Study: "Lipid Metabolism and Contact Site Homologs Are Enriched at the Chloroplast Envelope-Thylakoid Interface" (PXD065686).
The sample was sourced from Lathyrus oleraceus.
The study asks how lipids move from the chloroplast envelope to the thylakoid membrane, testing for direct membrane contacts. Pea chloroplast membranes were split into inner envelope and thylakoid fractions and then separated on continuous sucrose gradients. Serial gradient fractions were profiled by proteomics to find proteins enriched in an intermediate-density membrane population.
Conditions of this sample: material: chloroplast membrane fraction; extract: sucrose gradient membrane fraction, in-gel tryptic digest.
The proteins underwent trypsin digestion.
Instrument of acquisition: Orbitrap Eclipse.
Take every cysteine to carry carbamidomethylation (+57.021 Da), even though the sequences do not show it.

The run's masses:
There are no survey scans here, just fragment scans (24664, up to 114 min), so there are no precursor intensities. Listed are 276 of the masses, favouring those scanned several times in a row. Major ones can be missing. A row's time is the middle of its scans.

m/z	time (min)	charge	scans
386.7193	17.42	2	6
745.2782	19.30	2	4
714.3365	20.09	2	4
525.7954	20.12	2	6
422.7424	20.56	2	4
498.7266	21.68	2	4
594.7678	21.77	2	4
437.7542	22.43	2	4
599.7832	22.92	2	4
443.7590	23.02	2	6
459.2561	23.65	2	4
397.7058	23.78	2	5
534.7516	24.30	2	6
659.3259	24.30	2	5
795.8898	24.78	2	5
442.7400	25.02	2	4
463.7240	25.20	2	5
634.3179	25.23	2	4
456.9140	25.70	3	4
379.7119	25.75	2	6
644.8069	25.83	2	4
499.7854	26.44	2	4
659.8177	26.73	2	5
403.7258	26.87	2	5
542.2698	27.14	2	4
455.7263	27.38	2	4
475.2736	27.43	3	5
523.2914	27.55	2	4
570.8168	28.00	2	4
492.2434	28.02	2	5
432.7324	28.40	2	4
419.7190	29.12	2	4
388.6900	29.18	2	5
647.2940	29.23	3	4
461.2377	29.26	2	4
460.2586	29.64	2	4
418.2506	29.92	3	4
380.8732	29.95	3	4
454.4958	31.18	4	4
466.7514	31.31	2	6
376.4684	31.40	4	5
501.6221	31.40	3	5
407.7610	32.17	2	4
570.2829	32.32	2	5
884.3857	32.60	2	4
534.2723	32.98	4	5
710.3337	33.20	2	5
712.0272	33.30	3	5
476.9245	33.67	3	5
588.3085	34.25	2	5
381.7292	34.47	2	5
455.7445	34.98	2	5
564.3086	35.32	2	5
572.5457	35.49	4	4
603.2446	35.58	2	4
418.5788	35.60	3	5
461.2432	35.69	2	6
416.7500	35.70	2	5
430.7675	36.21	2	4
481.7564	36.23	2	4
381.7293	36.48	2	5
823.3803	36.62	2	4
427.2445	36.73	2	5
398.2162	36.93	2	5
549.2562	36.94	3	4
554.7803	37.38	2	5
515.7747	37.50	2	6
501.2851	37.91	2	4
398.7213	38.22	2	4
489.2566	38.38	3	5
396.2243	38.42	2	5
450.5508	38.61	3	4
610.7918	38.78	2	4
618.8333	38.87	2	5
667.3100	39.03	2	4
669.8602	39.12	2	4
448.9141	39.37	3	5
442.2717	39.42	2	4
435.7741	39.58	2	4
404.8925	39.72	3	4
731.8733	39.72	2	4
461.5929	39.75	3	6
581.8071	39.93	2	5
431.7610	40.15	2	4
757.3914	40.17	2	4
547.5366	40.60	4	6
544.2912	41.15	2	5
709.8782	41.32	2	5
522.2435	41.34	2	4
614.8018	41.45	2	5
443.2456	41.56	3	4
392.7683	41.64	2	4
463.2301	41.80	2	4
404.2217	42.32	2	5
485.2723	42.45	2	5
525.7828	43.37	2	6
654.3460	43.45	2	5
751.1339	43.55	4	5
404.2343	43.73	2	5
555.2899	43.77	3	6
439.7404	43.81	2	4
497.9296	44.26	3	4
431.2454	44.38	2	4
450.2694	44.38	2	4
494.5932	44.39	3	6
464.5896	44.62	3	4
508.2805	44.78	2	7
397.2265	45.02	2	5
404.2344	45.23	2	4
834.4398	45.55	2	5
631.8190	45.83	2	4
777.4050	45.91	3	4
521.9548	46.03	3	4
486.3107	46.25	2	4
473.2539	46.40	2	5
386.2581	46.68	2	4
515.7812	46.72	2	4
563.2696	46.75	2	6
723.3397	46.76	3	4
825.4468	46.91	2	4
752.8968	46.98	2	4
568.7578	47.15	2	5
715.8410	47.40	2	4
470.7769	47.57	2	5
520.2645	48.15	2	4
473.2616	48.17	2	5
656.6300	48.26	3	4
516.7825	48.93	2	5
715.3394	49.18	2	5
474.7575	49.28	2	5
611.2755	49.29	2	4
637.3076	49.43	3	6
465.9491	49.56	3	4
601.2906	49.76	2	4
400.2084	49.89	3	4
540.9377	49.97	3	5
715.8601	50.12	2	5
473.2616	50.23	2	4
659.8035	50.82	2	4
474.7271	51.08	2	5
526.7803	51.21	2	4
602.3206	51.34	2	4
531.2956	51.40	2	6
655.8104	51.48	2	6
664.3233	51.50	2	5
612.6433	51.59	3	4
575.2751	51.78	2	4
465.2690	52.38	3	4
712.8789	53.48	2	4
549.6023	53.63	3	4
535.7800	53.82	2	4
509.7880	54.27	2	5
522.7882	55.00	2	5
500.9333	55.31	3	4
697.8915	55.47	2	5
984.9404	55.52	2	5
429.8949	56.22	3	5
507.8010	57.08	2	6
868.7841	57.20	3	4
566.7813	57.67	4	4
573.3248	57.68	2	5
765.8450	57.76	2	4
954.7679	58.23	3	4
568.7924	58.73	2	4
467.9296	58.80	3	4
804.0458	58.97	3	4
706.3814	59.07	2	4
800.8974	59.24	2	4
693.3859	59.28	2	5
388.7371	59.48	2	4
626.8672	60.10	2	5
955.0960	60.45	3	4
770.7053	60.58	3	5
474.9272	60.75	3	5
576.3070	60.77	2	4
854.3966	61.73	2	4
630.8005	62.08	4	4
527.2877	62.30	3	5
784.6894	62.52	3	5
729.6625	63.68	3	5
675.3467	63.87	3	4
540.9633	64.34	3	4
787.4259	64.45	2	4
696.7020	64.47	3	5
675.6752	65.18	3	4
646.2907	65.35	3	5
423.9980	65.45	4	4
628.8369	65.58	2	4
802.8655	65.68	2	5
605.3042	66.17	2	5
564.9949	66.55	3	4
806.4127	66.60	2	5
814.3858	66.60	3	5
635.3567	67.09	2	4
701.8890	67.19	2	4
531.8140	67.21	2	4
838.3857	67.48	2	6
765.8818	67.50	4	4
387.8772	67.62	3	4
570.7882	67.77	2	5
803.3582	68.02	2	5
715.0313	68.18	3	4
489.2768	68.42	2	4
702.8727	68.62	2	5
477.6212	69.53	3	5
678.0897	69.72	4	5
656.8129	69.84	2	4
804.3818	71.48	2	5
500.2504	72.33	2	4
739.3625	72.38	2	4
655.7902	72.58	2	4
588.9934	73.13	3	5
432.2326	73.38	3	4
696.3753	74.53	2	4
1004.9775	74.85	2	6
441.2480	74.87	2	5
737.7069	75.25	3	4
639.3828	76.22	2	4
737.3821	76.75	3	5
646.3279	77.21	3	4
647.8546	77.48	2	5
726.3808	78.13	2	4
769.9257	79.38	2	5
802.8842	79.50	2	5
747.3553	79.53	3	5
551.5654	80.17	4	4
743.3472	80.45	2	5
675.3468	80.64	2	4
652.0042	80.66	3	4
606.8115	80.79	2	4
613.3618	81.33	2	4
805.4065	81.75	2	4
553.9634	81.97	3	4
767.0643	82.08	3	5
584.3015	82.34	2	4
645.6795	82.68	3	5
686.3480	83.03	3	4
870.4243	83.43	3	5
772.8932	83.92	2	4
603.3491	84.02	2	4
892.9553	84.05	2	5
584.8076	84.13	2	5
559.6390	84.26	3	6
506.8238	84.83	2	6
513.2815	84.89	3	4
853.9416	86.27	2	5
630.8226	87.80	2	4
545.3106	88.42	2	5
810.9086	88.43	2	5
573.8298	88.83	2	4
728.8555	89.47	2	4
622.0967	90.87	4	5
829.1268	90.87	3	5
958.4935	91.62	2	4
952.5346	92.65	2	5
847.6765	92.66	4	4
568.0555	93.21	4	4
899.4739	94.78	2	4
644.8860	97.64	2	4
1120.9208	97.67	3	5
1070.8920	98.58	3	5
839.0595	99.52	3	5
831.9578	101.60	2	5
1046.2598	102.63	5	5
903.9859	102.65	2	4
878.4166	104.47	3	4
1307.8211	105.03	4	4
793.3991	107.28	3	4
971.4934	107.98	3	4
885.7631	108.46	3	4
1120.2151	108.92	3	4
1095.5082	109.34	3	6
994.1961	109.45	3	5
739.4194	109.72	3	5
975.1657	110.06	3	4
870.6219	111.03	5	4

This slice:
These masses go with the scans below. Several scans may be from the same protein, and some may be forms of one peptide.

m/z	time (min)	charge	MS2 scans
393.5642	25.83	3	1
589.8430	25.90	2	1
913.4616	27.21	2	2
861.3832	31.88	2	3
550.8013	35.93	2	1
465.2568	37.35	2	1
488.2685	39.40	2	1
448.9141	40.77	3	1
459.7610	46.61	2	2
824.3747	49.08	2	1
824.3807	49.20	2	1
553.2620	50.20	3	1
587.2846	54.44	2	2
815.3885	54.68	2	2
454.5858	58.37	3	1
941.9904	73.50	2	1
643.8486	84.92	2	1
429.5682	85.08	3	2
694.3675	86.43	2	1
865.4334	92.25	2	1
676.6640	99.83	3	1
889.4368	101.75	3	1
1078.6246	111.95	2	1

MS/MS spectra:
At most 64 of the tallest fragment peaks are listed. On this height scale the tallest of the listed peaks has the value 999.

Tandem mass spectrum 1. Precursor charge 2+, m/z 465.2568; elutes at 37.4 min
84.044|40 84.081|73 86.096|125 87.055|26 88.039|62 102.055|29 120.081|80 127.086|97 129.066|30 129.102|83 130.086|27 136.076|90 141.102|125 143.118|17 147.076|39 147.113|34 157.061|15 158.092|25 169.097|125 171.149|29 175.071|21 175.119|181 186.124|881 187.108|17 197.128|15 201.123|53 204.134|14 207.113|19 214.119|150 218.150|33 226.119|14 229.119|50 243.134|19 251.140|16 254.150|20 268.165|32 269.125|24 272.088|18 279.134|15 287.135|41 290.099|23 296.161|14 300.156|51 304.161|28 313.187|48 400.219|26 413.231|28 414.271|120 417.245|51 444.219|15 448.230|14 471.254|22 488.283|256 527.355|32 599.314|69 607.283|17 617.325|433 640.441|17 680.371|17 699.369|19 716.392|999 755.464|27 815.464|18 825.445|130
Fragment assignments: 175.119 (y1 +R); 304.161 (y2 +E); 417.245 (y3 +L); 488.283 (y4 +A); 617.325 (y5 +E); 716.392 (y6 +V); 815.464 (y7 +V); 214.119 (b2 +NV); 313.187 (b3 +V); 158.092 (y1-NH3); 287.135 (y2-NH3); 400.219 (y3-NH3); 471.254 (y4-NH3); 599.314 (y5-H2O); 699.369 (y6-NH3); 296.161 (b3-NH3); 87.055 (a1); 186.124 (a2); 201.123 (int(VE-CO)); 229.119 (int(VE)); 243.134 (int(LE)); 300.156 (int(VEA)); 84.044 (imm. E-H2O); 86.096 (imm. L/I); 102.055 (imm. E)
Sequence: NVVEALER [confident]
Protein: Uncharacterized protein (KIW84_053867, A0A9D4WU43)

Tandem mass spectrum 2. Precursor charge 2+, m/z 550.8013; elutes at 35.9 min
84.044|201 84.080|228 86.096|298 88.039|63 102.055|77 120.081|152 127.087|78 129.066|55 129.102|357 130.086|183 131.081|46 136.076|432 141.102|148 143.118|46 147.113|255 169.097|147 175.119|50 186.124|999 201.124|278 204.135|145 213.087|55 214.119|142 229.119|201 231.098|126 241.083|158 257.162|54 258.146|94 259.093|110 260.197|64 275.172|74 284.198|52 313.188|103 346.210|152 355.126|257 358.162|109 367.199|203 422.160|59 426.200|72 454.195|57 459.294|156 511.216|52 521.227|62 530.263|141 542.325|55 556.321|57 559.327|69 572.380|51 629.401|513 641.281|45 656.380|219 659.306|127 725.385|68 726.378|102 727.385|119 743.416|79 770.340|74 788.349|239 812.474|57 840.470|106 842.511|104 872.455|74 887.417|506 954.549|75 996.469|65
Fragment assignments: 147.113 (y1 +K); 275.172 (y2 +Q); 346.210 (y3 +A); 459.294 (y4 +L); 572.380 (y5 +I); 629.401 (y6 +G); 842.511 (y8 +NV); 259.093 (b2 +EE); 129.102 (y1-H2O); 130.086 (y1-NH3); 257.162 (y2-H2O); 258.146 (y2-NH3); 241.083 (b2-H2O); 355.126 (b3-H2O); 454.195 (b4-H2O); 511.216 (b5-H2O); 102.055 (a1); 231.098 (a2); 284.198 (int(GIL)); 84.044 (imm. E-H2O); 84.080 (imm. K-NH3); 86.096 (imm. L/I)
Sequence: EENVGILAQK [confident]
Protein: EF-hand domain-containing protein (KIW84_065015, A0A9D4WFK9)
Likely interfering peptide: NVVEEYYGK/2 at m/z 550.77, with 204.135 (y2); 214.119 (b2); 313.188 (b3); 367.199 (y3); 530.263 (y4); 659.306 (y5); 788.349 (y6); 887.417 (y7)

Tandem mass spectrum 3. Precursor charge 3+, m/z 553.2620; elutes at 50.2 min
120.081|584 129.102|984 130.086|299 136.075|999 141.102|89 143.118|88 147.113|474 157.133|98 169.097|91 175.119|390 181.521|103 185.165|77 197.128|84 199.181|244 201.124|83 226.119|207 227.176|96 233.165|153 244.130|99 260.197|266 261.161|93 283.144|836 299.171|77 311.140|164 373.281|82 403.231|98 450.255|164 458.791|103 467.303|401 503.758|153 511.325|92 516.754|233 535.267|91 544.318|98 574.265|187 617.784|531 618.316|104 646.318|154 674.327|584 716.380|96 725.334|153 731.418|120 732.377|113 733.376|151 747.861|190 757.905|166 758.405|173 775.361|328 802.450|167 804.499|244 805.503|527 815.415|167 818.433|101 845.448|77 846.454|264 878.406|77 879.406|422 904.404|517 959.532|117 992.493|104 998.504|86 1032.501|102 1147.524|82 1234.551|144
Fragment assignments: 175.119 (y1 +R); 403.231 (y3 +LD); 646.318 (y5 +NE); 775.361 (y6 +E); 904.404 (y7 +E); 1032.501 (y8 +K); 516.754 (y8²⁺); 1147.524 (y9 +D); 574.265 (y9²⁺); 1234.551 (y10 +S); 617.784 (y10²⁺); 674.327 (y11²⁺ +L); 747.861 (y12²⁺ +F); 311.140 (b2 +YF); 283.144 (a2); 201.124 (int(LS)); 233.165 (int(FL-CO)); 244.130 (int(DK)); 261.161 (int(FL)); 120.081 (imm. F); 136.075 (imm. Y)
Sequence: YFLSDKEENELDR [confident]
Protein: Uncharacterized protein (KIW84_053867, A0A9D4WU43)

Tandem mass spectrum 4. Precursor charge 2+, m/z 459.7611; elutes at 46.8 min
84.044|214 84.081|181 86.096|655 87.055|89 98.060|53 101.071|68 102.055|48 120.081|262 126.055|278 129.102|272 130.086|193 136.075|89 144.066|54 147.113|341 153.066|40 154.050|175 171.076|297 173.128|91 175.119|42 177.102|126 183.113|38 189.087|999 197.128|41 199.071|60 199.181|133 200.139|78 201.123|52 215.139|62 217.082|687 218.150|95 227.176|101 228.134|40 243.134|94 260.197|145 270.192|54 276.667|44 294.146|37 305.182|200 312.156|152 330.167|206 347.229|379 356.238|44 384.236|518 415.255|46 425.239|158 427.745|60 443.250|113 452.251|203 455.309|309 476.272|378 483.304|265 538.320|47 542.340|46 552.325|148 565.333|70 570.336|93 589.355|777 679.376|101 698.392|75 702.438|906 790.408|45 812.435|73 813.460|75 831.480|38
Fragment assignments: 147.113 (y1 +K); 260.197 (y2 +L); 347.229 (y3 +S); 476.272 (y4 +E); 589.355 (y5 +L); 702.438 (y6 +I); 831.480 (y7 +E); 217.082 (b2 +SE); 330.167 (b3 +I); 443.250 (b4 +L); 129.102 (y1-H2O); 130.086 (y1-NH3); 199.071 (b2-H2O); 312.156 (b3-H2O); 425.239 (b4-H2O); 189.087 (a2); 415.255 (a4); 173.128 (int(SL-CO)); 183.113 (int(SL-H2O)); 199.181 (int(IL-CO)); 201.123 (int(SL)); 215.139 (int(EI-CO)); 227.176 (int(IL)); 243.134 (int(EI)); 84.044 (imm. E-H2O); 84.081 (imm. K-NH3); 86.096 (imm. L/I); 102.055 (imm. E)
Sequence: SEILESLK [confident]
Protein: EF-hand domain-containing protein (KIW84_065015, A0A9D4WFK9)

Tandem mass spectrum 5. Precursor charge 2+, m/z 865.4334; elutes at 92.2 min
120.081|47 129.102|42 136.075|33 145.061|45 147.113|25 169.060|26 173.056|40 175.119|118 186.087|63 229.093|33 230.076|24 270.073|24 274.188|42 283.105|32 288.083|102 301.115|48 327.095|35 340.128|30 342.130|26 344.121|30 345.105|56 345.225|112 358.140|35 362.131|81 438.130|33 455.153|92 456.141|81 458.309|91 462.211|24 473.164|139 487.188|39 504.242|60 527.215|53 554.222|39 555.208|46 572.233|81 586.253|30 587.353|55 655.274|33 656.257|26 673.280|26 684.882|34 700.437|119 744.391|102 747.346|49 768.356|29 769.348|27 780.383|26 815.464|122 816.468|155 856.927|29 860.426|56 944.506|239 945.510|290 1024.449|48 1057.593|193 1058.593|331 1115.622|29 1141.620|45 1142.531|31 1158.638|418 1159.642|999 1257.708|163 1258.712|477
Fragment assignments: 175.119 (y1 +R); 274.188 (y2 +V); 345.225 (y3 +A); 458.309 (y4 +I); 587.353 (y5 +E); 700.437 (y6 +L); 815.464 (y7 +D); 944.506 (y8 +E); 1057.593 (y9 +L); 1158.638 (y10 +T); 1257.708 (y11 +V); 173.056 (b2 +DG); 288.083 (b3 +D); 345.105 (b4 +G); 473.164 (b5 +Q); 572.233 (b6 +V); 673.280 (b7 +T); 1141.620 (y10-NH3); 270.073 (b3-H2O); 327.095 (b4-H2O); 455.153 (b5-H2O); 456.141 (b5-NH3); 554.222 (b6-H2O); 555.208 (b6-NH3); 655.274 (b7-H2O); 656.257 (b7-NH3); 768.356 (b8-H2O); 145.061 (a2); 856.927 (prec-NH3²⁺); 186.087 (int(GQ)); 230.076 (int(GDG)); 301.115 (int(DGQ))
Sequence: DGDGQVTLEDLEIAVR [confident]
Protein: EF-hand domain-containing protein (KIW84_065015, A0A9D4WFK9)

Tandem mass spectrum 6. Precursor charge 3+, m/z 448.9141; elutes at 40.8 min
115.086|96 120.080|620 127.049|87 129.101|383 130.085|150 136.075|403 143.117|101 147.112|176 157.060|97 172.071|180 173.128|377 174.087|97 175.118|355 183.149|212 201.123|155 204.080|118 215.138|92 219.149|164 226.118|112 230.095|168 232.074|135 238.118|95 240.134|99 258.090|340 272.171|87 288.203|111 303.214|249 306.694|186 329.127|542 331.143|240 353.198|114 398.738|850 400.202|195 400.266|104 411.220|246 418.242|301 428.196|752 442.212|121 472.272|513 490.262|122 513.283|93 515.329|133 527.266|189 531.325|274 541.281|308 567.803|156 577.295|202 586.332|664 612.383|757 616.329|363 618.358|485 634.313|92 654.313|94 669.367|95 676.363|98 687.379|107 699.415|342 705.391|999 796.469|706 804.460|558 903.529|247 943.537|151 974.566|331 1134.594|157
Fragment assignments: 147.112 (y1 +K); 303.214 (y2 +R); 418.242 (y3 +D); 531.325 (y4 +L); 618.358 (y5 +S); 705.391 (y6 +S); 353.198 (y6²⁺); 804.460 (y7 +V); 903.529 (y8 +V); 974.566 (y9 +A); 1134.594 (y10 +C); 567.803 (y10²⁺); 616.329 (y11²⁺ +P); 411.220 (y11³⁺); 442.212 (b4); 541.281 (b5 +V); 129.101 (y1-H2O); 130.085 (y1-NH3); 687.379 (y6-H2O); 183.149 (a2); 513.283 (a5); 329.127 (int(PCA)); 331.143 (int(CAV)); 428.196 (int(PCAV)); 527.266 (int(PCAVV))
Sequence: IPCAVVSSLDRK [confident]
Protein: Uncharacterized protein (KIW84_053867, A0A9D4WU43)

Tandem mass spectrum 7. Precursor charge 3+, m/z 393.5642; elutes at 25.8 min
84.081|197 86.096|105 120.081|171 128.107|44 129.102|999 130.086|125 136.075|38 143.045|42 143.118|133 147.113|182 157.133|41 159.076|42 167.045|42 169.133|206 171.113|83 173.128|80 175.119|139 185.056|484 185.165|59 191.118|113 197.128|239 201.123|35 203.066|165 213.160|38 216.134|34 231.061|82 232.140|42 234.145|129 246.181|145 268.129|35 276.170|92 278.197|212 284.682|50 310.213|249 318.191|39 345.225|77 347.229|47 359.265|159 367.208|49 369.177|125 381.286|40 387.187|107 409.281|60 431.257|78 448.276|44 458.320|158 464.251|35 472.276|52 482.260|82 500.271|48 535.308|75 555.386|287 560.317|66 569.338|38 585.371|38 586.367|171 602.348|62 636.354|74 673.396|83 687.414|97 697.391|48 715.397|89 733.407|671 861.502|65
Fragment assignments: 147.113 (y1 +K); 234.145 (y2 +S); 347.229 (y3 +I); 448.276 (y4 +T); 535.308 (y5 +S); 636.354 (y6 +T); 733.407 (y7 +P); 367.208 (y7²⁺); 861.502 (y8 +K); 431.257 (y8²⁺); 171.113 (b2 +VA); 129.102 (y1-H2O); 130.086 (y1-NH3); 216.134 (y2-H2O); 715.397 (y7-H2O); 143.118 (a2); 387.187 (int(PTST)); 500.271 (int(PTSTI)); 84.081 (imm. K-NH3); 86.096 (imm. L/I); 120.081 (imm. F)
Sequence: VAFKPTSTISK [confident]
Protein: Chorismate synthase (KIW84_064972, A0A9D5A8Z2)

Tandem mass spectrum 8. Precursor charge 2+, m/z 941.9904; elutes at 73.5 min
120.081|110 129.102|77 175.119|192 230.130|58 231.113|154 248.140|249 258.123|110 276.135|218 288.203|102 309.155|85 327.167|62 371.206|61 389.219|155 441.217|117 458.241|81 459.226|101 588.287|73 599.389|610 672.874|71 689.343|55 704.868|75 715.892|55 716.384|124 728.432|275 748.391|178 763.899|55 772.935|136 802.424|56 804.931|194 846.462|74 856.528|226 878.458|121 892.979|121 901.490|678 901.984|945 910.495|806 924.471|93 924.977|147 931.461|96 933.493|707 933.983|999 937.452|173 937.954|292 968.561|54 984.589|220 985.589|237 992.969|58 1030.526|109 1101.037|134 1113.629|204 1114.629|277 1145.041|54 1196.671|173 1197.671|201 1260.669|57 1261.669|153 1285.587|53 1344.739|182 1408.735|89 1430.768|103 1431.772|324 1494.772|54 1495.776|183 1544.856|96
Fragment assignments: 175.119 (y1 +R); 288.203 (y2 +L); 599.389 (y5 +PTI); 728.432 (y6 +E); 856.528 (y7 +K); 984.589 (y8 +Q); 1113.629 (y9 +E); 1260.669 (y10 +M(+15.99)); 1494.772 (y12 +SF); 276.135 (b2 +QF); 389.219 (b3 +L); 1196.671 (y10-CH4SO); 1430.768 (y12-CH4SO); 258.123 (b2-H2O); 371.206 (b3-H2O); 458.241 (b4-H2O); 459.226 (b4-NH3); 248.140 (a2); 120.081 (imm. F); 985.589 (y8 iso1); 1114.629 (y9 iso1); 1197.671 (y10-CH4SO iso1)
Sequence: QFLSFM(+15.99)EQKEPTILR [confident]
Protein: EF-hand domain-containing protein (KIW84_065015, A0A9D4WFK9)

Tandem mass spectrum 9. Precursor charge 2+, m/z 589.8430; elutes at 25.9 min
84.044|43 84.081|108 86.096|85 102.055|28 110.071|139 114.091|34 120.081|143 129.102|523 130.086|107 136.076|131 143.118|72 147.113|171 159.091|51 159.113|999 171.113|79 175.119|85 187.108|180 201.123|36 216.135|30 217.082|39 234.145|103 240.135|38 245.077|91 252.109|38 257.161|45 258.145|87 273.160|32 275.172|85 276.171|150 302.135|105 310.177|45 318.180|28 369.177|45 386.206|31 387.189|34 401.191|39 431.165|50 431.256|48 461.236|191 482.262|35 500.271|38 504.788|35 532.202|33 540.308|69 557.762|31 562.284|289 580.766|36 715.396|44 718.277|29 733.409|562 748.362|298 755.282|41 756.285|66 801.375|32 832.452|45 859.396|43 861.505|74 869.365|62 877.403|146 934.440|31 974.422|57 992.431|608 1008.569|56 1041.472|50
The same neutral mass as scan 7, in a different charge state and at about the same time. Shared peaks include that scan's b2, y1, y2, y7, y8 and y8²⁺.
Fragment assignments: 147.113 (y1 +K); 234.145 (y2 +S); 733.409 (y7); 861.505 (y8 +K); 431.256 (y8²⁺); 1008.569 (y9 +F); 504.788 (y9²⁺); 540.308 (y10²⁺ +A); 171.113 (b2 +VA); 318.180 (b3 +F); 832.452 (b8); 129.102 (y1-H2O); 130.086 (y1-NH3); 216.135 (y2-H2O); 715.396 (y7-H2O); 143.118 (a2); 387.189 (int(PTST)); 500.271 (int(PTSTI)); 84.081 (imm. K-NH3); 86.096 (imm. L/I); 120.081 (imm. F)
Sequence: VAFKPTSTISK [confident]
Protein: Chorismate synthase (KIW84_064972, A0A9D5A8Z2)

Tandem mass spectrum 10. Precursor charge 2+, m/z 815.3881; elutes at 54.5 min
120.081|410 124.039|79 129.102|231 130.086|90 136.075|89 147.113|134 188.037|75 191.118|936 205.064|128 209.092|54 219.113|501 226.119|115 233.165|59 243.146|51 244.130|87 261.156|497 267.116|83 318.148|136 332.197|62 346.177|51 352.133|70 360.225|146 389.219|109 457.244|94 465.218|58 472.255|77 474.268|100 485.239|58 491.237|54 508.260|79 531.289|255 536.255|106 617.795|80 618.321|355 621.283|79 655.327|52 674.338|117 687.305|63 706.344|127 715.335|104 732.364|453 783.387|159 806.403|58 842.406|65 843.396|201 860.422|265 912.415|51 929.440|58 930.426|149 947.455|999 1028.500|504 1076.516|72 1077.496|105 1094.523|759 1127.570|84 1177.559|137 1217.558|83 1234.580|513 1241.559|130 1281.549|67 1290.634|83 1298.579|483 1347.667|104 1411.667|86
Fragment assignments: 147.113 (y1 +K); 261.156 (y2 +N); 360.225 (y3 +V); 474.268 (y4 +N); 531.289 (y5 +G); 618.321 (y6 +S); 732.364 (y7 +N); 860.422 (y8 +Q); 947.455 (y9 +S); 1094.523 (y10 +F); 1241.559 (y11 +M(+15.99)); 621.283 (y11²⁺); 1298.579 (y12 +G); 1411.667 (y13 +L); 219.113 (b2 +AF); 332.197 (b3 +L); 389.219 (b4 +G); 536.255 (b5 +M(+15.99)); 129.102 (y1-H2O); 130.086 (y1-NH3); 243.146 (y2-H2O); 244.130 (y2-NH3); 457.244 (y4-NH3); 715.335 (y7-NH3); 842.406 (y8-H2O); 843.396 (y8-NH3); 929.440 (y9-H2O); 930.426 (y9-NH3); 1076.516 (y10-H2O); 1077.496 (y10-NH3); 1177.559 (y11-CH4SO); 1234.580 (y12-CH4SO); 1281.549 (y12-NH3); 1347.667 (y13-CH4SO); 472.255 (b5-CH4SO); 191.118 (a2); 508.260 (a5); 783.387 (prec-CH4SO²⁺); 205.064 (int(GM(+15.99))); 318.148 (int(LGM(+15.99))); 352.133 (int(GM(+15.99)F)); 465.218 (int(FLGM(+15.99))); 120.081 (imm. F)
Sequence: AFLGM(+15.99)FSQNSGNVNK [confident]
Protein: EF-hand domain-containing protein (KIW84_065015, A0A9D4WFK9)

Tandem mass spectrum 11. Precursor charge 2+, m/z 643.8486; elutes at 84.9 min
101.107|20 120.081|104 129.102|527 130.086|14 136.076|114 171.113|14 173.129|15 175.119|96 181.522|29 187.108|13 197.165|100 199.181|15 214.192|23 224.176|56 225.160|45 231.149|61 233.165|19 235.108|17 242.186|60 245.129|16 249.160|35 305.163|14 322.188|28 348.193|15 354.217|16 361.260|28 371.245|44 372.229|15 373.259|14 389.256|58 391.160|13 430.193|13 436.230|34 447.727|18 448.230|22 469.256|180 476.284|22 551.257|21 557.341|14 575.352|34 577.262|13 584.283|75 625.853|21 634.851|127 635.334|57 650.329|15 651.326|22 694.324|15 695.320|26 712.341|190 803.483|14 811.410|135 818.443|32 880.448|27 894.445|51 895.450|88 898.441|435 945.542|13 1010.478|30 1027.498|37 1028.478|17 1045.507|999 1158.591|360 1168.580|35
Fragment assignments: 175.119 (y1 +R); 322.188 (y2 +F); 469.256 (y3 +F); 584.283 (y4 +D); 712.341 (y5 +Q); 811.410 (y6 +V); 898.441 (y7 +S); 1045.507 (y8 +F); 1158.591 (y9 +L); 242.186 (b2 +KL); 389.256 (b3 +F); 476.284 (b4 +S); 575.352 (b5 +V); 818.443 (b7 +QD); 305.163 (y2-NH3); 694.324 (y5-H2O); 695.320 (y5-NH3); 1027.498 (y8-H2O); 1028.478 (y8-NH3); 224.176 (b2-H2O); 225.160 (b2-NH3); 371.245 (b3-H2O); 372.229 (b3-NH3); 557.341 (b5-H2O); 101.107 (a1); 214.192 (a2); 361.260 (a3); 635.334 (prec-NH3²⁺); 187.108 (int(SV)); 235.108 (int(FS)); 348.193 (int(LFS)); 391.160 (int(QDF)); 430.193 (int(SVQD)); 120.081 (imm. F)
Sequence: KLFSVQDFFR [confident]
Protein: EF-hand domain-containing protein (KIW84_065015, A0A9D4WFK9)

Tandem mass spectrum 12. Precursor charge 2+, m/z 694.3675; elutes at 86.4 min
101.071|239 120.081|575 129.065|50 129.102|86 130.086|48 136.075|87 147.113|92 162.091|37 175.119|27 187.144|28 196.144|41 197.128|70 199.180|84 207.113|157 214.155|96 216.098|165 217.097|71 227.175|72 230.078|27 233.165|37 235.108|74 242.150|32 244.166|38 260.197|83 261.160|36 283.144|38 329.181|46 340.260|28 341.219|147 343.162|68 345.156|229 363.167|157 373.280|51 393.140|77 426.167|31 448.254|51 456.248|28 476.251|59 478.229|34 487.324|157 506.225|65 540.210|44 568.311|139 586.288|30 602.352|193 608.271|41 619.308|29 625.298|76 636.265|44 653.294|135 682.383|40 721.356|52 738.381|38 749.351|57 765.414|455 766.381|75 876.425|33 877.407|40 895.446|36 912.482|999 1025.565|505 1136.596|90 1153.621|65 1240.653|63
Fragment assignments: 147.113 (y1 +K); 260.197 (y2 +L); 373.280 (y3 +L); 487.324 (y4 +N); 602.352 (y5 +D); 765.414 (y6 +Y); 912.482 (y7 +F); 1025.565 (y8 +I); 1153.621 (y9 +Q); 1240.653 (y10 +S); 235.108 (b2 +FS); 363.167 (b3 +Q); 476.251 (b4 +I); 129.102 (y1-H2O); 130.086 (y1-NH3); 1136.596 (y9-NH3); 568.311 (y9-H2O²⁺); 217.097 (b2-H2O); 345.156 (b3-H2O); 207.113 (a2); 448.254 (a4); 199.180 (int(LL-CO)); 214.155 (int(QI-CO)); 216.098 (int(SQ)); 227.175 (int(LL)); 230.078 (int(DN)); 233.165 (int(IF-CO)); 242.150 (int(QI)); 261.160 (int(IF)); 329.181 (int(SQI)); 341.219 (int(NLL)); 343.162 (int(DNL)); 393.140 (int(YDN)); 426.167 (int(FYD)); 456.248 (int(DNLL)); 506.225 (int(YDNL)); 540.210 (int(FYDN)); 101.071 (imm. Q); 120.081 (imm. F); 136.075 (imm. Y)
Sequence: FSQIFYDNLLK [confident]
Protein: Uncharacterized protein (KIW84_053867, A0A9D4WU43)

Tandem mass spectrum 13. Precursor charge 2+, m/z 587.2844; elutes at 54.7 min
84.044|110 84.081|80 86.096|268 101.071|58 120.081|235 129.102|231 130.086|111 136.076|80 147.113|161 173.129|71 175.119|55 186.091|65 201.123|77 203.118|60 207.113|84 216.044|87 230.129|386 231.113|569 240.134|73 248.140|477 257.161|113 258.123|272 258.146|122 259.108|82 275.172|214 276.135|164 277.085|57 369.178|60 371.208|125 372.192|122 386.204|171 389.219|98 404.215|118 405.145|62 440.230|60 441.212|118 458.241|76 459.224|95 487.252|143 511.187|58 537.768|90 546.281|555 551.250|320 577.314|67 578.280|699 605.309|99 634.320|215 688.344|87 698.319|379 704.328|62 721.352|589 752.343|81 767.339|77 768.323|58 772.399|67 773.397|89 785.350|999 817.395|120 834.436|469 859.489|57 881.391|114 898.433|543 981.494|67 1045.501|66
Compared with scan 8, this peptide measures about 709.41 Da lighter. Recurring here: that scan's b2 and b3. Moved by the same mass: that scan's y7 to 147.113 (y1 here), y8 to 275.172 (y2 here), y9 to 404.215 (y3 here), y10 to 551.250 (y4 here), y12 to 785.350 (y6 here).
Fragment assignments: 147.113 (y1 +K); 275.172 (y2 +Q); 404.215 (y3 +E); 551.250 (y4 +M(+15.99)); 698.319 (y5 +F); 785.350 (y6 +S); 898.433 (y7 +L); 1045.501 (y8 +F); 276.135 (b2 +QF); 389.219 (b3 +L); 129.102 (y1-H2O); 130.086 (y1-NH3); 257.161 (y2-H2O); 258.146 (y2-NH3); 386.204 (y3-H2O); 487.252 (y4-CH4SO); 634.320 (y5-CH4SO); 721.352 (y6-CH4SO); 767.339 (y6-H2O); 768.323 (y6-NH3); 834.436 (y7-CH4SO); 441.212 (y7-NH3²⁺); 258.123 (b2-H2O); 259.108 (b2-NH3); 371.208 (b3-H2O); 372.192 (b3-NH3); 458.241 (b4-H2O); 459.224 (b4-NH3); 605.309 (b5-H2O); 752.343 (b6-H2O); 881.391 (b7-H2O); 101.071 (a1); 248.140 (a2); 578.280 (prec-H2O²⁺); 173.129 (int(LS-CO)); 201.123 (int(LS)); 277.085 (int(M(+15.99)E)); 405.145 (int(M(+15.99)EQ)); 511.187 (int(SFM(+15.99)E)); 84.044 (imm. E-H2O); 84.081 (imm. K-NH3); 86.096 (imm. L/I); 120.081 (imm. F)
Sequence: QFLSFM(+15.99)EQK [confident]
Protein: EF-hand domain-containing protein (KIW84_065015, A0A9D4WFK9)

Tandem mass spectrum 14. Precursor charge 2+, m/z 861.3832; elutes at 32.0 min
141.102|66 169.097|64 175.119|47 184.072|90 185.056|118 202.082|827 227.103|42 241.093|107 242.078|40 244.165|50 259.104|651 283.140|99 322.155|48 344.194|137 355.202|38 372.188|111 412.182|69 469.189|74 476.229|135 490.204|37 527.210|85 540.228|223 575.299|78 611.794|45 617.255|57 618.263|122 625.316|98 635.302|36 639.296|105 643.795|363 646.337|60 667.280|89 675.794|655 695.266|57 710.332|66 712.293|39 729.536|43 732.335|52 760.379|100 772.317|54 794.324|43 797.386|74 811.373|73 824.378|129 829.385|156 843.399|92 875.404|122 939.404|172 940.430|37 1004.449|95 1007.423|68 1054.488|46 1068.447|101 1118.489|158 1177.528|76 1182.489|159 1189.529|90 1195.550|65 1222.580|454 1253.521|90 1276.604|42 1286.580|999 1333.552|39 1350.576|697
Fragment assignments: 175.119 (y1 +R); 322.155 (y2 +M(+15.99)); 469.189 (y3 +M(+15.99)); 540.228 (y4 +A); 639.296 (y5 +V); 710.332 (y6 +A); 824.378 (y7 +N); 939.404 (y8 +D); 1068.447 (y9 +E); 1182.489 (y10 +N); 1253.521 (y11 +A); 1350.576 (y12 +P); 675.794 (y12²⁺); 732.335 (y13²⁺ +L); 202.082 (b2 +NS); 259.104 (b3 +G); 372.188 (b4 +L); 476.229 (y4-CH4SO); 575.299 (y5-CH4SO); 646.337 (y6-CH4SO); 760.379 (y7-CH4SO); 875.404 (y8-CH4SO); 1004.449 (y9-CH4SO); 1118.489 (y10-CH4SO); 1189.529 (y11-CH4SO); 618.263 (y11-H2O²⁺); 1286.580 (y12-CH4SO); 1333.552 (y12-NH3); 643.795 (y12-CH4SO²⁺); 667.280 (y12-NH3²⁺); 184.072 (b2-H2O); 185.056 (b2-NH3); 241.093 (b3-H2O); 242.078 (b3-NH3); 344.194 (a4); 829.385 (prec-CH4SO²⁺); 141.102 (int(PA-CO)); 169.097 (int(PA)); 283.140 (int(PAN)); 412.182 (int(PANE)); 527.210 (int(PANED))
Sequence: NSGLPANEDNAVAM(+15.99)M(+15.99)R [confident]
Protein: EF-hand domain-containing protein (KIW84_065015, A0A9D4WFK9)

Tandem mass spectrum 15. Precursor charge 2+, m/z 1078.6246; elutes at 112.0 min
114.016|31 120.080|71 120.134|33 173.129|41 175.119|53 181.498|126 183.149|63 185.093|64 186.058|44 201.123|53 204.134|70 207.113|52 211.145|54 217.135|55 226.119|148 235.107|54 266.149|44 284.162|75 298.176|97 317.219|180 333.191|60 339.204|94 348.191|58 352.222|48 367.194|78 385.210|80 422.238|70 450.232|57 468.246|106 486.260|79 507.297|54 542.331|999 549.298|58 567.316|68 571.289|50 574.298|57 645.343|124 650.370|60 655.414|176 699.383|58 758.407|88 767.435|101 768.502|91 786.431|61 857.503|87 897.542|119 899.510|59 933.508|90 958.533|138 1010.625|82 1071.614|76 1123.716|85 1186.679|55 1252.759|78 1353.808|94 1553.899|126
Fragment assignments: 204.134 (y2 +GK); 317.219 (y3 +L); 542.331 (y5 +PQ); 655.414 (y6 +L); 768.502 (y7 +L); 897.542 (y8 +E); 1010.625 (y9 +I); 1123.716 (y10 +L); 1252.759 (y11 +E); 1353.808 (y12 +T); 1553.899 (y14 +SL); 185.093 (b2-H2O); 298.176 (b3-H2O); 385.210 (b4-H2O); 486.260 (b5-H2O); 173.129 (int(LS-CO)); 183.149 (int(LP-CO)); 201.123 (int(LS)); 211.145 (int(LP)); 226.119 (int(PQ)); 339.204 (int(LPQ))
Sequence: TTLSTVSLTELIELLPQLGK [confident]
Protein: EF-hand domain-containing protein (KIW84_065015, A0A9D4WFK9)

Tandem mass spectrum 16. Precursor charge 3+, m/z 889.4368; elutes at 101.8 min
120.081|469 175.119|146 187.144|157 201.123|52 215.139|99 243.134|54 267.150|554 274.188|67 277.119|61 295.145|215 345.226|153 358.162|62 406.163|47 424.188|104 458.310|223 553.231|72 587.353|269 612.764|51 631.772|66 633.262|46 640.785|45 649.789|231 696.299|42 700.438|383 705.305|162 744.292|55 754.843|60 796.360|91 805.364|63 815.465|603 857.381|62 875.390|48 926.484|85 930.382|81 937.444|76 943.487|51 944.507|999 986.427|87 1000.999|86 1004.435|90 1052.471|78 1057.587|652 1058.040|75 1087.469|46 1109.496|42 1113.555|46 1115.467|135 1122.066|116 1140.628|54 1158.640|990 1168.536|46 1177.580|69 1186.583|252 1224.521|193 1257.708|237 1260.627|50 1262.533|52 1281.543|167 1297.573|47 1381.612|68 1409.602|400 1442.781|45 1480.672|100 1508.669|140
Compared with scan 5, the neutral mass is about 936.44 Da heavier. Recurring here: that scan's y4, y5, y6, y7, y8, y9, y10 and y11. Shifted by that mass: scan 5's b2 to 1109.496 (b9 here), b3 to 1224.521 (b10 here), b4 to 1281.543 (b11 here), b5 to 1409.602 (b12 here), b6 to 1508.669 (b13 here).
Fragment assignments: 175.119 (y1 +R); 274.188 (y2 +V); 345.226 (y3 +A); 458.310 (y4 +I); 587.353 (y5 +E); 700.438 (y6 +L); 815.465 (y7 +D); 944.507 (y8 +E); 1057.587 (y9 +L); 1158.640 (y10 +T); 1257.708 (y11 +V); 1442.781 (y13 +GQ); 943.487 (y17²⁺); 1000.999 (y18²⁺ +D); 1122.066 (y20²⁺ +EL); 1186.583 (y21²⁺ +E); 295.145 (b2 +FF); 424.188 (b3 +E); 553.231 (b4 +E); 937.444 (b7 +LDR); 1052.471 (b8 +D); 1109.496 (b9 +G); 1224.521 (b10 +D); 612.764 (b10²⁺); 1281.543 (b11 +G); 1409.602 (b12 +Q); 705.305 (b12²⁺); 1508.669 (b13 +V); 754.843 (b13²⁺); 805.364 (b14²⁺ +T); 1140.628 (y10-H2O); 1113.555 (y20-NH3²⁺); 1177.580 (y21-H2O²⁺); 696.299 (b12-H2O²⁺); 796.360 (b14-H2O²⁺); 267.150 (a2); 1381.612 (a12); 1480.672 (a13); 187.144 (int(TL-CO)); 201.123 (int(VT)); 215.139 (int(TL)); 243.134 (int(EL)); 277.119 (int(FE)); 358.162 (int(ELD)); 406.163 (int(FEE)); 120.081 (imm. F)
Sequence: FFEELDRDGDGQVTLEDLEIAVR [confident]
Protein: EF-hand domain-containing protein (KIW84_065015, A0A9D4WFK9)

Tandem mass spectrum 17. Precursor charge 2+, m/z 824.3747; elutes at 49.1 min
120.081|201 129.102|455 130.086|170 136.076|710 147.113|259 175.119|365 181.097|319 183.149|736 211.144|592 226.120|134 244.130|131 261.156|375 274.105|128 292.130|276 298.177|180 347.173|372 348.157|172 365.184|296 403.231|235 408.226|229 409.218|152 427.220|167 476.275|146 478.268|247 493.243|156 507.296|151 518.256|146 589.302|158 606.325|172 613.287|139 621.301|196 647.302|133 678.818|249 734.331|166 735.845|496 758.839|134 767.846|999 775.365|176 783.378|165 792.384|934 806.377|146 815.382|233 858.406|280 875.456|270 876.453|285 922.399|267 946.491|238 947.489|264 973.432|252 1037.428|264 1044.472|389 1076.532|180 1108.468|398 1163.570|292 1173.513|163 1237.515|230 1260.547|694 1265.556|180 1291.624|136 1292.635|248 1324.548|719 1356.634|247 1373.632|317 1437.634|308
Fragment assignments: 175.119 (y1 +R); 403.231 (y3 +LD); 518.256 (y4 +D); 647.302 (y5 +E); 775.365 (y6 +Q); 922.399 (y7 +M(+15.99)); 1037.428 (y8 +D); 1108.468 (y9 +A); 1237.515 (y10 +E); 1324.548 (y11 +S); 1437.634 (y12 +L); 767.846 (y13²⁺ +P); 211.144 (b2 +IP); 858.406 (y7-CH4SO); 973.432 (y8-CH4SO); 1044.472 (y9-CH4SO); 1173.513 (y10-CH4SO); 1260.547 (y11-CH4SO); 1373.632 (y12-CH4SO); 735.845 (y13-CH4SO²⁺); 758.839 (y13-H2O²⁺); 183.149 (a2); 792.384 (prec-CH4SO²⁺); 815.382 (prec-H2O²⁺); 298.177 (int(PLS)); 427.220 (int(PLSE)); 613.287 (int(PLSEAD))
Sequence: IPLSEADM(+15.99)QEDLDR [fairly confident]
Protein: Chorismate synthase (KIW84_064972, A0A9D5A8Z2)

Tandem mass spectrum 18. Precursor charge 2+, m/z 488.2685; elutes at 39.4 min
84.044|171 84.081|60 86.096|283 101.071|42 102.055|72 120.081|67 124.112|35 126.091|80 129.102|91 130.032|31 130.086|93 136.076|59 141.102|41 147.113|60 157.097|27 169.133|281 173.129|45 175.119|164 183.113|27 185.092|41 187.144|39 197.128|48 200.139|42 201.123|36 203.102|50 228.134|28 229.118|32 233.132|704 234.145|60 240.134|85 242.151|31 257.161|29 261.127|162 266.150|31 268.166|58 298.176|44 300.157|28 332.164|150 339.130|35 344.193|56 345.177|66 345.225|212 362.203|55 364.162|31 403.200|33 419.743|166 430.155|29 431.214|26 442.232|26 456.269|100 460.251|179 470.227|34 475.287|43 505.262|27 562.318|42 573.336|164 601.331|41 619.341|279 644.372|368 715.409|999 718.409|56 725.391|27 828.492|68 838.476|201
Fragment assignments: 175.119 (y1 +R); 345.225 (y3 +AV); 460.251 (y4 +D); 573.336 (y5 +I); 644.372 (y6 +A); 715.409 (y7 +A); 828.492 (y8 +I); 261.127 (b2 +M(+15.99)I); 332.164 (b3 +A); 403.200 (b4 +A); 257.161 (y2-NH3); 197.128 (b2-CH4SO); 268.166 (b3-CH4SO); 233.132 (a2); 456.269 (prec-CH4SO²⁺); 201.123 (int(ID-CO)); 229.118 (int(ID)); 300.157 (int(AID)); 86.096 (imm. L/I)
Sequence: M(+15.99)IAAIDAVR [confident]
Protein: Chorismate synthase (KIW84_064972, A0A9D5A8Z2)

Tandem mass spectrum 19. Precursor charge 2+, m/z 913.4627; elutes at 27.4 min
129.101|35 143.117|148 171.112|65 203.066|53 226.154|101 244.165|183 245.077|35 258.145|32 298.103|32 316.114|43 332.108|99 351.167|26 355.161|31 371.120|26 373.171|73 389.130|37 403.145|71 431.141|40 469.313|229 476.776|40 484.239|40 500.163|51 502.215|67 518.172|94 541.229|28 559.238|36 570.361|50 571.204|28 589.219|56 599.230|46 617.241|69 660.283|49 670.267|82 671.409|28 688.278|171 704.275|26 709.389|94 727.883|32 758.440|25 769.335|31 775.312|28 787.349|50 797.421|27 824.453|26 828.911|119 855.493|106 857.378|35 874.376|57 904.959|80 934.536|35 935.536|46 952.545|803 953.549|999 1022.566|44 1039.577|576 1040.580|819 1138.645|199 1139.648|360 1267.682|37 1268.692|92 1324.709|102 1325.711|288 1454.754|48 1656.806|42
Fragment assignments: 244.165 (y2 +PK); 469.313 (y4 +PK); 570.361 (y5 +T); 671.409 (y6 +T); 758.440 (y7 +S); 855.493 (y8 +P); 952.545 (y9 +P); 476.776 (y9²⁺); 1039.577 (y10 +S); 1138.645 (y11 +V); 1267.682 (y12 +E); 1324.709 (y13 +G); 171.112 (b2 +AV); 258.145 (b3 +S); 373.171 (b4 +D); 502.215 (b5 +E); 559.238 (b6 +G); 688.278 (b7 +E); 787.349 (b8 +V); 874.376 (b9 +S); 129.101 (y1-H2O); 226.154 (y2-H2O); 934.536 (y9-H2O); 355.161 (b4-H2O); 541.229 (b6-H2O); 670.267 (b7-H2O); 769.335 (b8-H2O); 143.117 (a2); 660.283 (a7); 203.066 (int(SD)); 245.077 (int(DE)); 298.103 (int(EGE-H2O)); 316.114 (int(EGE)); 332.108 (int(SDE)); 389.130 (int(SDEG)); 431.141 (int(DEGE)); 484.239 (int(PPSTT))
Sequence: AVSDEGEVSPPSTTPKPK [confident]
Protein: Sugar phosphate transporter domain-containing protein (KIW84_014653, A0A9D5BNP4)

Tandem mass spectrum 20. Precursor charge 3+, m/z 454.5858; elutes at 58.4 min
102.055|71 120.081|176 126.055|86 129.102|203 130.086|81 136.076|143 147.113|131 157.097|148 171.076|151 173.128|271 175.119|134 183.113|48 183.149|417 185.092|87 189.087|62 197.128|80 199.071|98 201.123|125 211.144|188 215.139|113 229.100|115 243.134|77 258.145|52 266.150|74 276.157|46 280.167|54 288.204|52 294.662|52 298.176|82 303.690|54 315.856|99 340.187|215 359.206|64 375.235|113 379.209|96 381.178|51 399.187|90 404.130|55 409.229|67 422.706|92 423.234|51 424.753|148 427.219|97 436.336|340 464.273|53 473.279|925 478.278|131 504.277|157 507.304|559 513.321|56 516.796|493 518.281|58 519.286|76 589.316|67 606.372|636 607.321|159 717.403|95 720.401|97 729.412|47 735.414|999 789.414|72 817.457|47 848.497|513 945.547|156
Fragment assignments: 147.113 (y1 +K); 507.304 (y4 +GFR); 606.372 (y5 +V); 303.690 (y5²⁺); 735.414 (y6 +E); 848.497 (y7 +L); 424.753 (y7²⁺); 945.547 (y8 +P); 473.279 (y8²⁺); 516.796 (y9²⁺ +S); 129.102 (y1-H2O); 130.086 (y1-NH3); 717.403 (y6-H2O); 359.206 (y6-H2O²⁺); 464.273 (y8-H2O²⁺); 199.071 (b2-H2O); 399.187 (b4-H2O); 102.055 (a1); 189.087 (a2); 157.097 (int(VG)); 173.128 (int(SL-CO)); 183.113 (int(SL-H2O)); 183.149 (int(PL-CO)); 185.092 (int(SP)); 201.123 (int(SL)); 211.144 (int(PL)); 215.139 (int(LE-CO)); 243.134 (int(LE)); 280.167 (int(LSP-H2O)); 298.176 (int(LSP)); 340.187 (int(PLE)); 427.219 (int(SPLE)); 120.081 (imm. F)
Sequence: ESLSPLEVGFRK [confident]
Protein: EF-hand domain-containing protein (KIW84_065015, A0A9D4WFK9)

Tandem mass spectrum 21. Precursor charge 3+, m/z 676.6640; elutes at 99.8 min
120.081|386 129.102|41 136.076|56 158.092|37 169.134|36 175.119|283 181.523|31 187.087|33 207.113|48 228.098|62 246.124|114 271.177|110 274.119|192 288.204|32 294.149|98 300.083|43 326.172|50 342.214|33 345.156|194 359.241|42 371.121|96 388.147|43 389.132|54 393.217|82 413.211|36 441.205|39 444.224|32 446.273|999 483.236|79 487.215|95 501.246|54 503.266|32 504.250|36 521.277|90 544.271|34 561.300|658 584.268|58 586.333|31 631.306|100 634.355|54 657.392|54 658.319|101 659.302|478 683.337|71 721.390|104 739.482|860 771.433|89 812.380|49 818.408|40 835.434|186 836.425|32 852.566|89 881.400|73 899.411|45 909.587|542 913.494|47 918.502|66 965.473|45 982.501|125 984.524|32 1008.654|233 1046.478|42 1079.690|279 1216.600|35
Fragment assignments: 294.149 (y2 +M(+15.99)K); 393.217 (y3 +V); 521.277 (y4 +Q); 634.355 (y5 +I); 721.390 (y6 +S); 835.434 (y7 +N); 982.501 (y8 +F); 1216.600 (y10 +SF); 487.215 (b5); 584.268 (b6 +P); 683.337 (b7 +V); 812.380 (b8 +E); 899.411 (b9 +S); 1046.478 (b10 +F); 129.102 (y1-H2O); 503.266 (y4-H2O); 504.250 (y4-NH3); 657.392 (y6-CH4SO); 771.433 (y7-CH4SO); 818.408 (y7-NH3); 918.502 (y8-CH4SO); 965.473 (y8-NH3); 881.400 (b9-H2O); 326.172 (int(PVE)); 388.147 (int(SAND)); 120.081 (imm. F)
Sequence: VSANDPVESFFNSIQVM(+15.99)K [confident]
Protein: EF-hand domain-containing protein (KIW84_065015, A0A9D4WFK9)
Likely interfering peptide: SWAVGIPIGIAIR/2 at m/z 676.91, with 175.119 (y1); 274.119 (b2); 288.204 (y2); 345.156 (b3); 359.241 (y3); 444.224 (b4); 501.246 (b5); 739.482 (y7); 852.566 (y8); 909.587 (y9); 1008.654 (y10); 1079.690 (y11)

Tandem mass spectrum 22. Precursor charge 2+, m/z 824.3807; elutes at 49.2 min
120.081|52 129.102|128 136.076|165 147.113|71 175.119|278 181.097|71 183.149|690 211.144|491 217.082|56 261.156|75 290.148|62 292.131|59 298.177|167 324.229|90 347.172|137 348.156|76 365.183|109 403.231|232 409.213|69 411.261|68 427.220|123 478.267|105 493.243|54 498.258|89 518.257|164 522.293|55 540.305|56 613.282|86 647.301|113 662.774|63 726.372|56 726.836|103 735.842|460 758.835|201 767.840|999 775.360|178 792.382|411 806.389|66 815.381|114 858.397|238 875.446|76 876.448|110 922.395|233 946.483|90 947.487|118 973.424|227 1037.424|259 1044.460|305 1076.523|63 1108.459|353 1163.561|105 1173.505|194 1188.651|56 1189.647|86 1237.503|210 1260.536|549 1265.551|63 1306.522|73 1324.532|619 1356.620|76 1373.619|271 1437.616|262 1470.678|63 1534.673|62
Same precursor as scan 17 and at about the same time. Shared peaks include scan 17's y6, y7, y8, y9, y10, y11, y12 and y13²⁺.
Fragment assignments: 175.119 (y1 +R); 290.148 (y2 +D); 403.231 (y3 +L); 518.257 (y4 +D); 647.301 (y5 +E); 775.360 (y6 +Q); 922.395 (y7 +M(+15.99)); 1037.424 (y8 +D); 1108.459 (y9 +A); 1237.503 (y10 +E); 1324.532 (y11 +S); 662.774 (y11²⁺); 1437.616 (y12 +L); 1534.673 (y13 +P); 767.840 (y13²⁺); 211.144 (b2 +IP); 324.229 (b3 +L); 411.261 (b4 +S); 540.305 (b5 +E); 726.372 (b7 +AD); 858.397 (y7-CH4SO); 973.424 (y8-CH4SO); 1044.460 (y9-CH4SO); 1173.505 (y10-CH4SO); 1260.536 (y11-CH4SO); 1306.522 (y11-H2O); 1373.619 (y12-CH4SO); 1470.678 (y13-CH4SO); 735.842 (y13-CH4SO²⁺); 758.835 (y13-H2O²⁺); 522.293 (b5-H2O); 183.149 (a2); 792.382 (prec-CH4SO²⁺); 815.381 (prec-H2O²⁺); 217.082 (int(SE)); 298.177 (int(PLS)); 427.220 (int(PLSE)); 498.258 (int(PLSEA)); 613.282 (int(PLSEAD))
Sequence: IPLSEADM(+15.99)QEDLDR [confident]
Protein: Chorismate synthase (KIW84_064972, A0A9D5A8Z2)

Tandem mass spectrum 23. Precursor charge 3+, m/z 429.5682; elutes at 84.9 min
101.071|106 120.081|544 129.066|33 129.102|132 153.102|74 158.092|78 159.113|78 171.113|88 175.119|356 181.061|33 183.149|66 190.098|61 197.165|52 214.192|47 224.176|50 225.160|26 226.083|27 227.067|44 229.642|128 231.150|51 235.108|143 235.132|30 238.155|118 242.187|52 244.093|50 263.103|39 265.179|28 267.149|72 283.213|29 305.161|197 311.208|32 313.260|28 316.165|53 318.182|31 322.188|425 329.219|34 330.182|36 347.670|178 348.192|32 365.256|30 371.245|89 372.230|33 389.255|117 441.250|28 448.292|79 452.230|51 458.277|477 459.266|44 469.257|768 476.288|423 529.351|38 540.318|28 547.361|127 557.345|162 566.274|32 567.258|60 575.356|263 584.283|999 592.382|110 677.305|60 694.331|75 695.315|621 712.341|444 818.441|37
The same neutral mass as scan 11, in a different charge state and at about the same time. The peaks in common include scan 11's b4, b5, b7, y1, y2, y3, y4 and y5.
Fragment assignments: 175.119 (y1 +R); 322.188 (y2 +F); 469.257 (y3 +F); 235.132 (y3²⁺); 584.283 (y4 +D); 712.341 (y5 +Q); 242.187 (b2 +KL); 389.255 (b3 +F); 476.288 (b4 +S); 575.356 (b5 +V); 818.441 (b7 +QD); 158.092 (y1-NH3); 305.161 (y2-NH3); 452.230 (y3-NH3); 566.274 (y4-H2O); 567.258 (y4-NH3); 694.331 (y5-H2O); 695.315 (y5-NH3); 347.670 (y5-H2O²⁺); 224.176 (b2-H2O); 225.160 (b2-NH3); 371.245 (b3-H2O); 372.230 (b3-NH3); 458.277 (b4-H2O); 459.266 (b4-NH3); 229.642 (b4-H2O²⁺); 557.345 (b5-H2O); 214.192 (a2); 448.292 (a4); 547.361 (a5); 235.108 (int(FS)); 244.093 (int(QD)); 263.103 (int(DF)); 330.182 (int(LFS-H2O)); 348.192 (int(LFS)); 101.071 (imm. Q); 120.081 (imm. F)
Sequence: KLFSVQDFFR [confident]
Protein: EF-hand domain-containing protein (KIW84_065015, A0A9D4WFK9)

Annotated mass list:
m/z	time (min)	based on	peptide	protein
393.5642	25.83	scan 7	VAFKPTSTISK	Chorismate synthase (A0A9D5A8Z2)
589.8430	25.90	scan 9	VAFKPTSTISK	Chorismate synthase (A0A9D5A8Z2)
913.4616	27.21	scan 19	AVSDEGEVSPPSTTPKPK	Sugar phosphate transporter domain-containing protein (A0A9D5BNP4)
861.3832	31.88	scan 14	NSGLPANEDNAVAM(+15.99)M(+15.99)R	EF-hand domain-containing protein (A0A9D4WFK9)
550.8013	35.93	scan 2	EENVGILAQK	EF-hand domain-containing protein (A0A9D4WFK9)
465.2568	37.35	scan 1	NVVEALER	Uncharacterized protein (A0A9D4WU43)
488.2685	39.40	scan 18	M(+15.99)IAAIDAVR	Chorismate synthase (A0A9D5A8Z2)
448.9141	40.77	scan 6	IPCAVVSSLDRK	Uncharacterized protein (A0A9D4WU43)
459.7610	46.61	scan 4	SEILESLK	EF-hand domain-containing protein (A0A9D4WFK9)
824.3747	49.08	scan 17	IPLSEADM(+15.99)QEDLDR	Chorismate synthase (A0A9D5A8Z2)
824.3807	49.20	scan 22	IPLSEADM(+15.99)QEDLDR	Chorismate synthase (A0A9D5A8Z2)
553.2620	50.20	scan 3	YFLSDKEENELDR	Uncharacterized protein (A0A9D4WU43)
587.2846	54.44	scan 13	QFLSFM(+15.99)EQK	EF-hand domain-containing protein (A0A9D4WFK9)
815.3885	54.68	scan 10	AFLGM(+15.99)FSQNSGNVNK	EF-hand domain-containing protein (A0A9D4WFK9)
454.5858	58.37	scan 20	ESLSPLEVGFRK	EF-hand domain-containing protein (A0A9D4WFK9)
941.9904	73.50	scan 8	QFLSFM(+15.99)EQKEPTILR	EF-hand domain-containing protein (A0A9D4WFK9)
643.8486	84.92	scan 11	KLFSVQDFFR	EF-hand domain-containing protein (A0A9D4WFK9)
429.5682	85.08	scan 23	KLFSVQDFFR	EF-hand domain-containing protein (A0A9D4WFK9)
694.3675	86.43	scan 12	FSQIFYDNLLK	Uncharacterized protein (A0A9D4WU43)
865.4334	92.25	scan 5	DGDGQVTLEDLEIAVR	EF-hand domain-containing protein (A0A9D4WFK9)
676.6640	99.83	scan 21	VSANDPVESFFNSIQVM(+15.99)K	EF-hand domain-containing protein (A0A9D4WFK9)
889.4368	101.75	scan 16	FFEELDRDGDGQVTLEDLEIAVR	EF-hand domain-containing protein (A0A9D4WFK9)
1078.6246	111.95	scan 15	TTLSTVSLTELIELLPQLGK	EF-hand domain-containing protein (A0A9D4WFK9)

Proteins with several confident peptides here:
- Scans 1, 3, 6 and 12: 4 peptides of Uncharacterized protein (KIW84_053867, A0A9D4WU43). These scans cover residues 175-187, 192-202 and 222-241 of its 364 residues.
- Scans 2, 4, 5, 8, 10, 11, 13, 14, 15, 16, 20, 21 and 23: 12 peptides of EF-hand domain-containing protein (KIW84_065015, A0A9D4WFK9). These scans cover residues 2-31, 81-95, 291-300, 318-337, 347-356, 365-387, 416-430 and 446-469 of its 799 residues.
- Scans 7, 9, 17, 18 and 22: 3 peptides of Chorismate synthase (KIW84_064972, A0A9D5A8Z2). These scans cover residues 82-95, 244-252 and 350-360 of its 435 residues.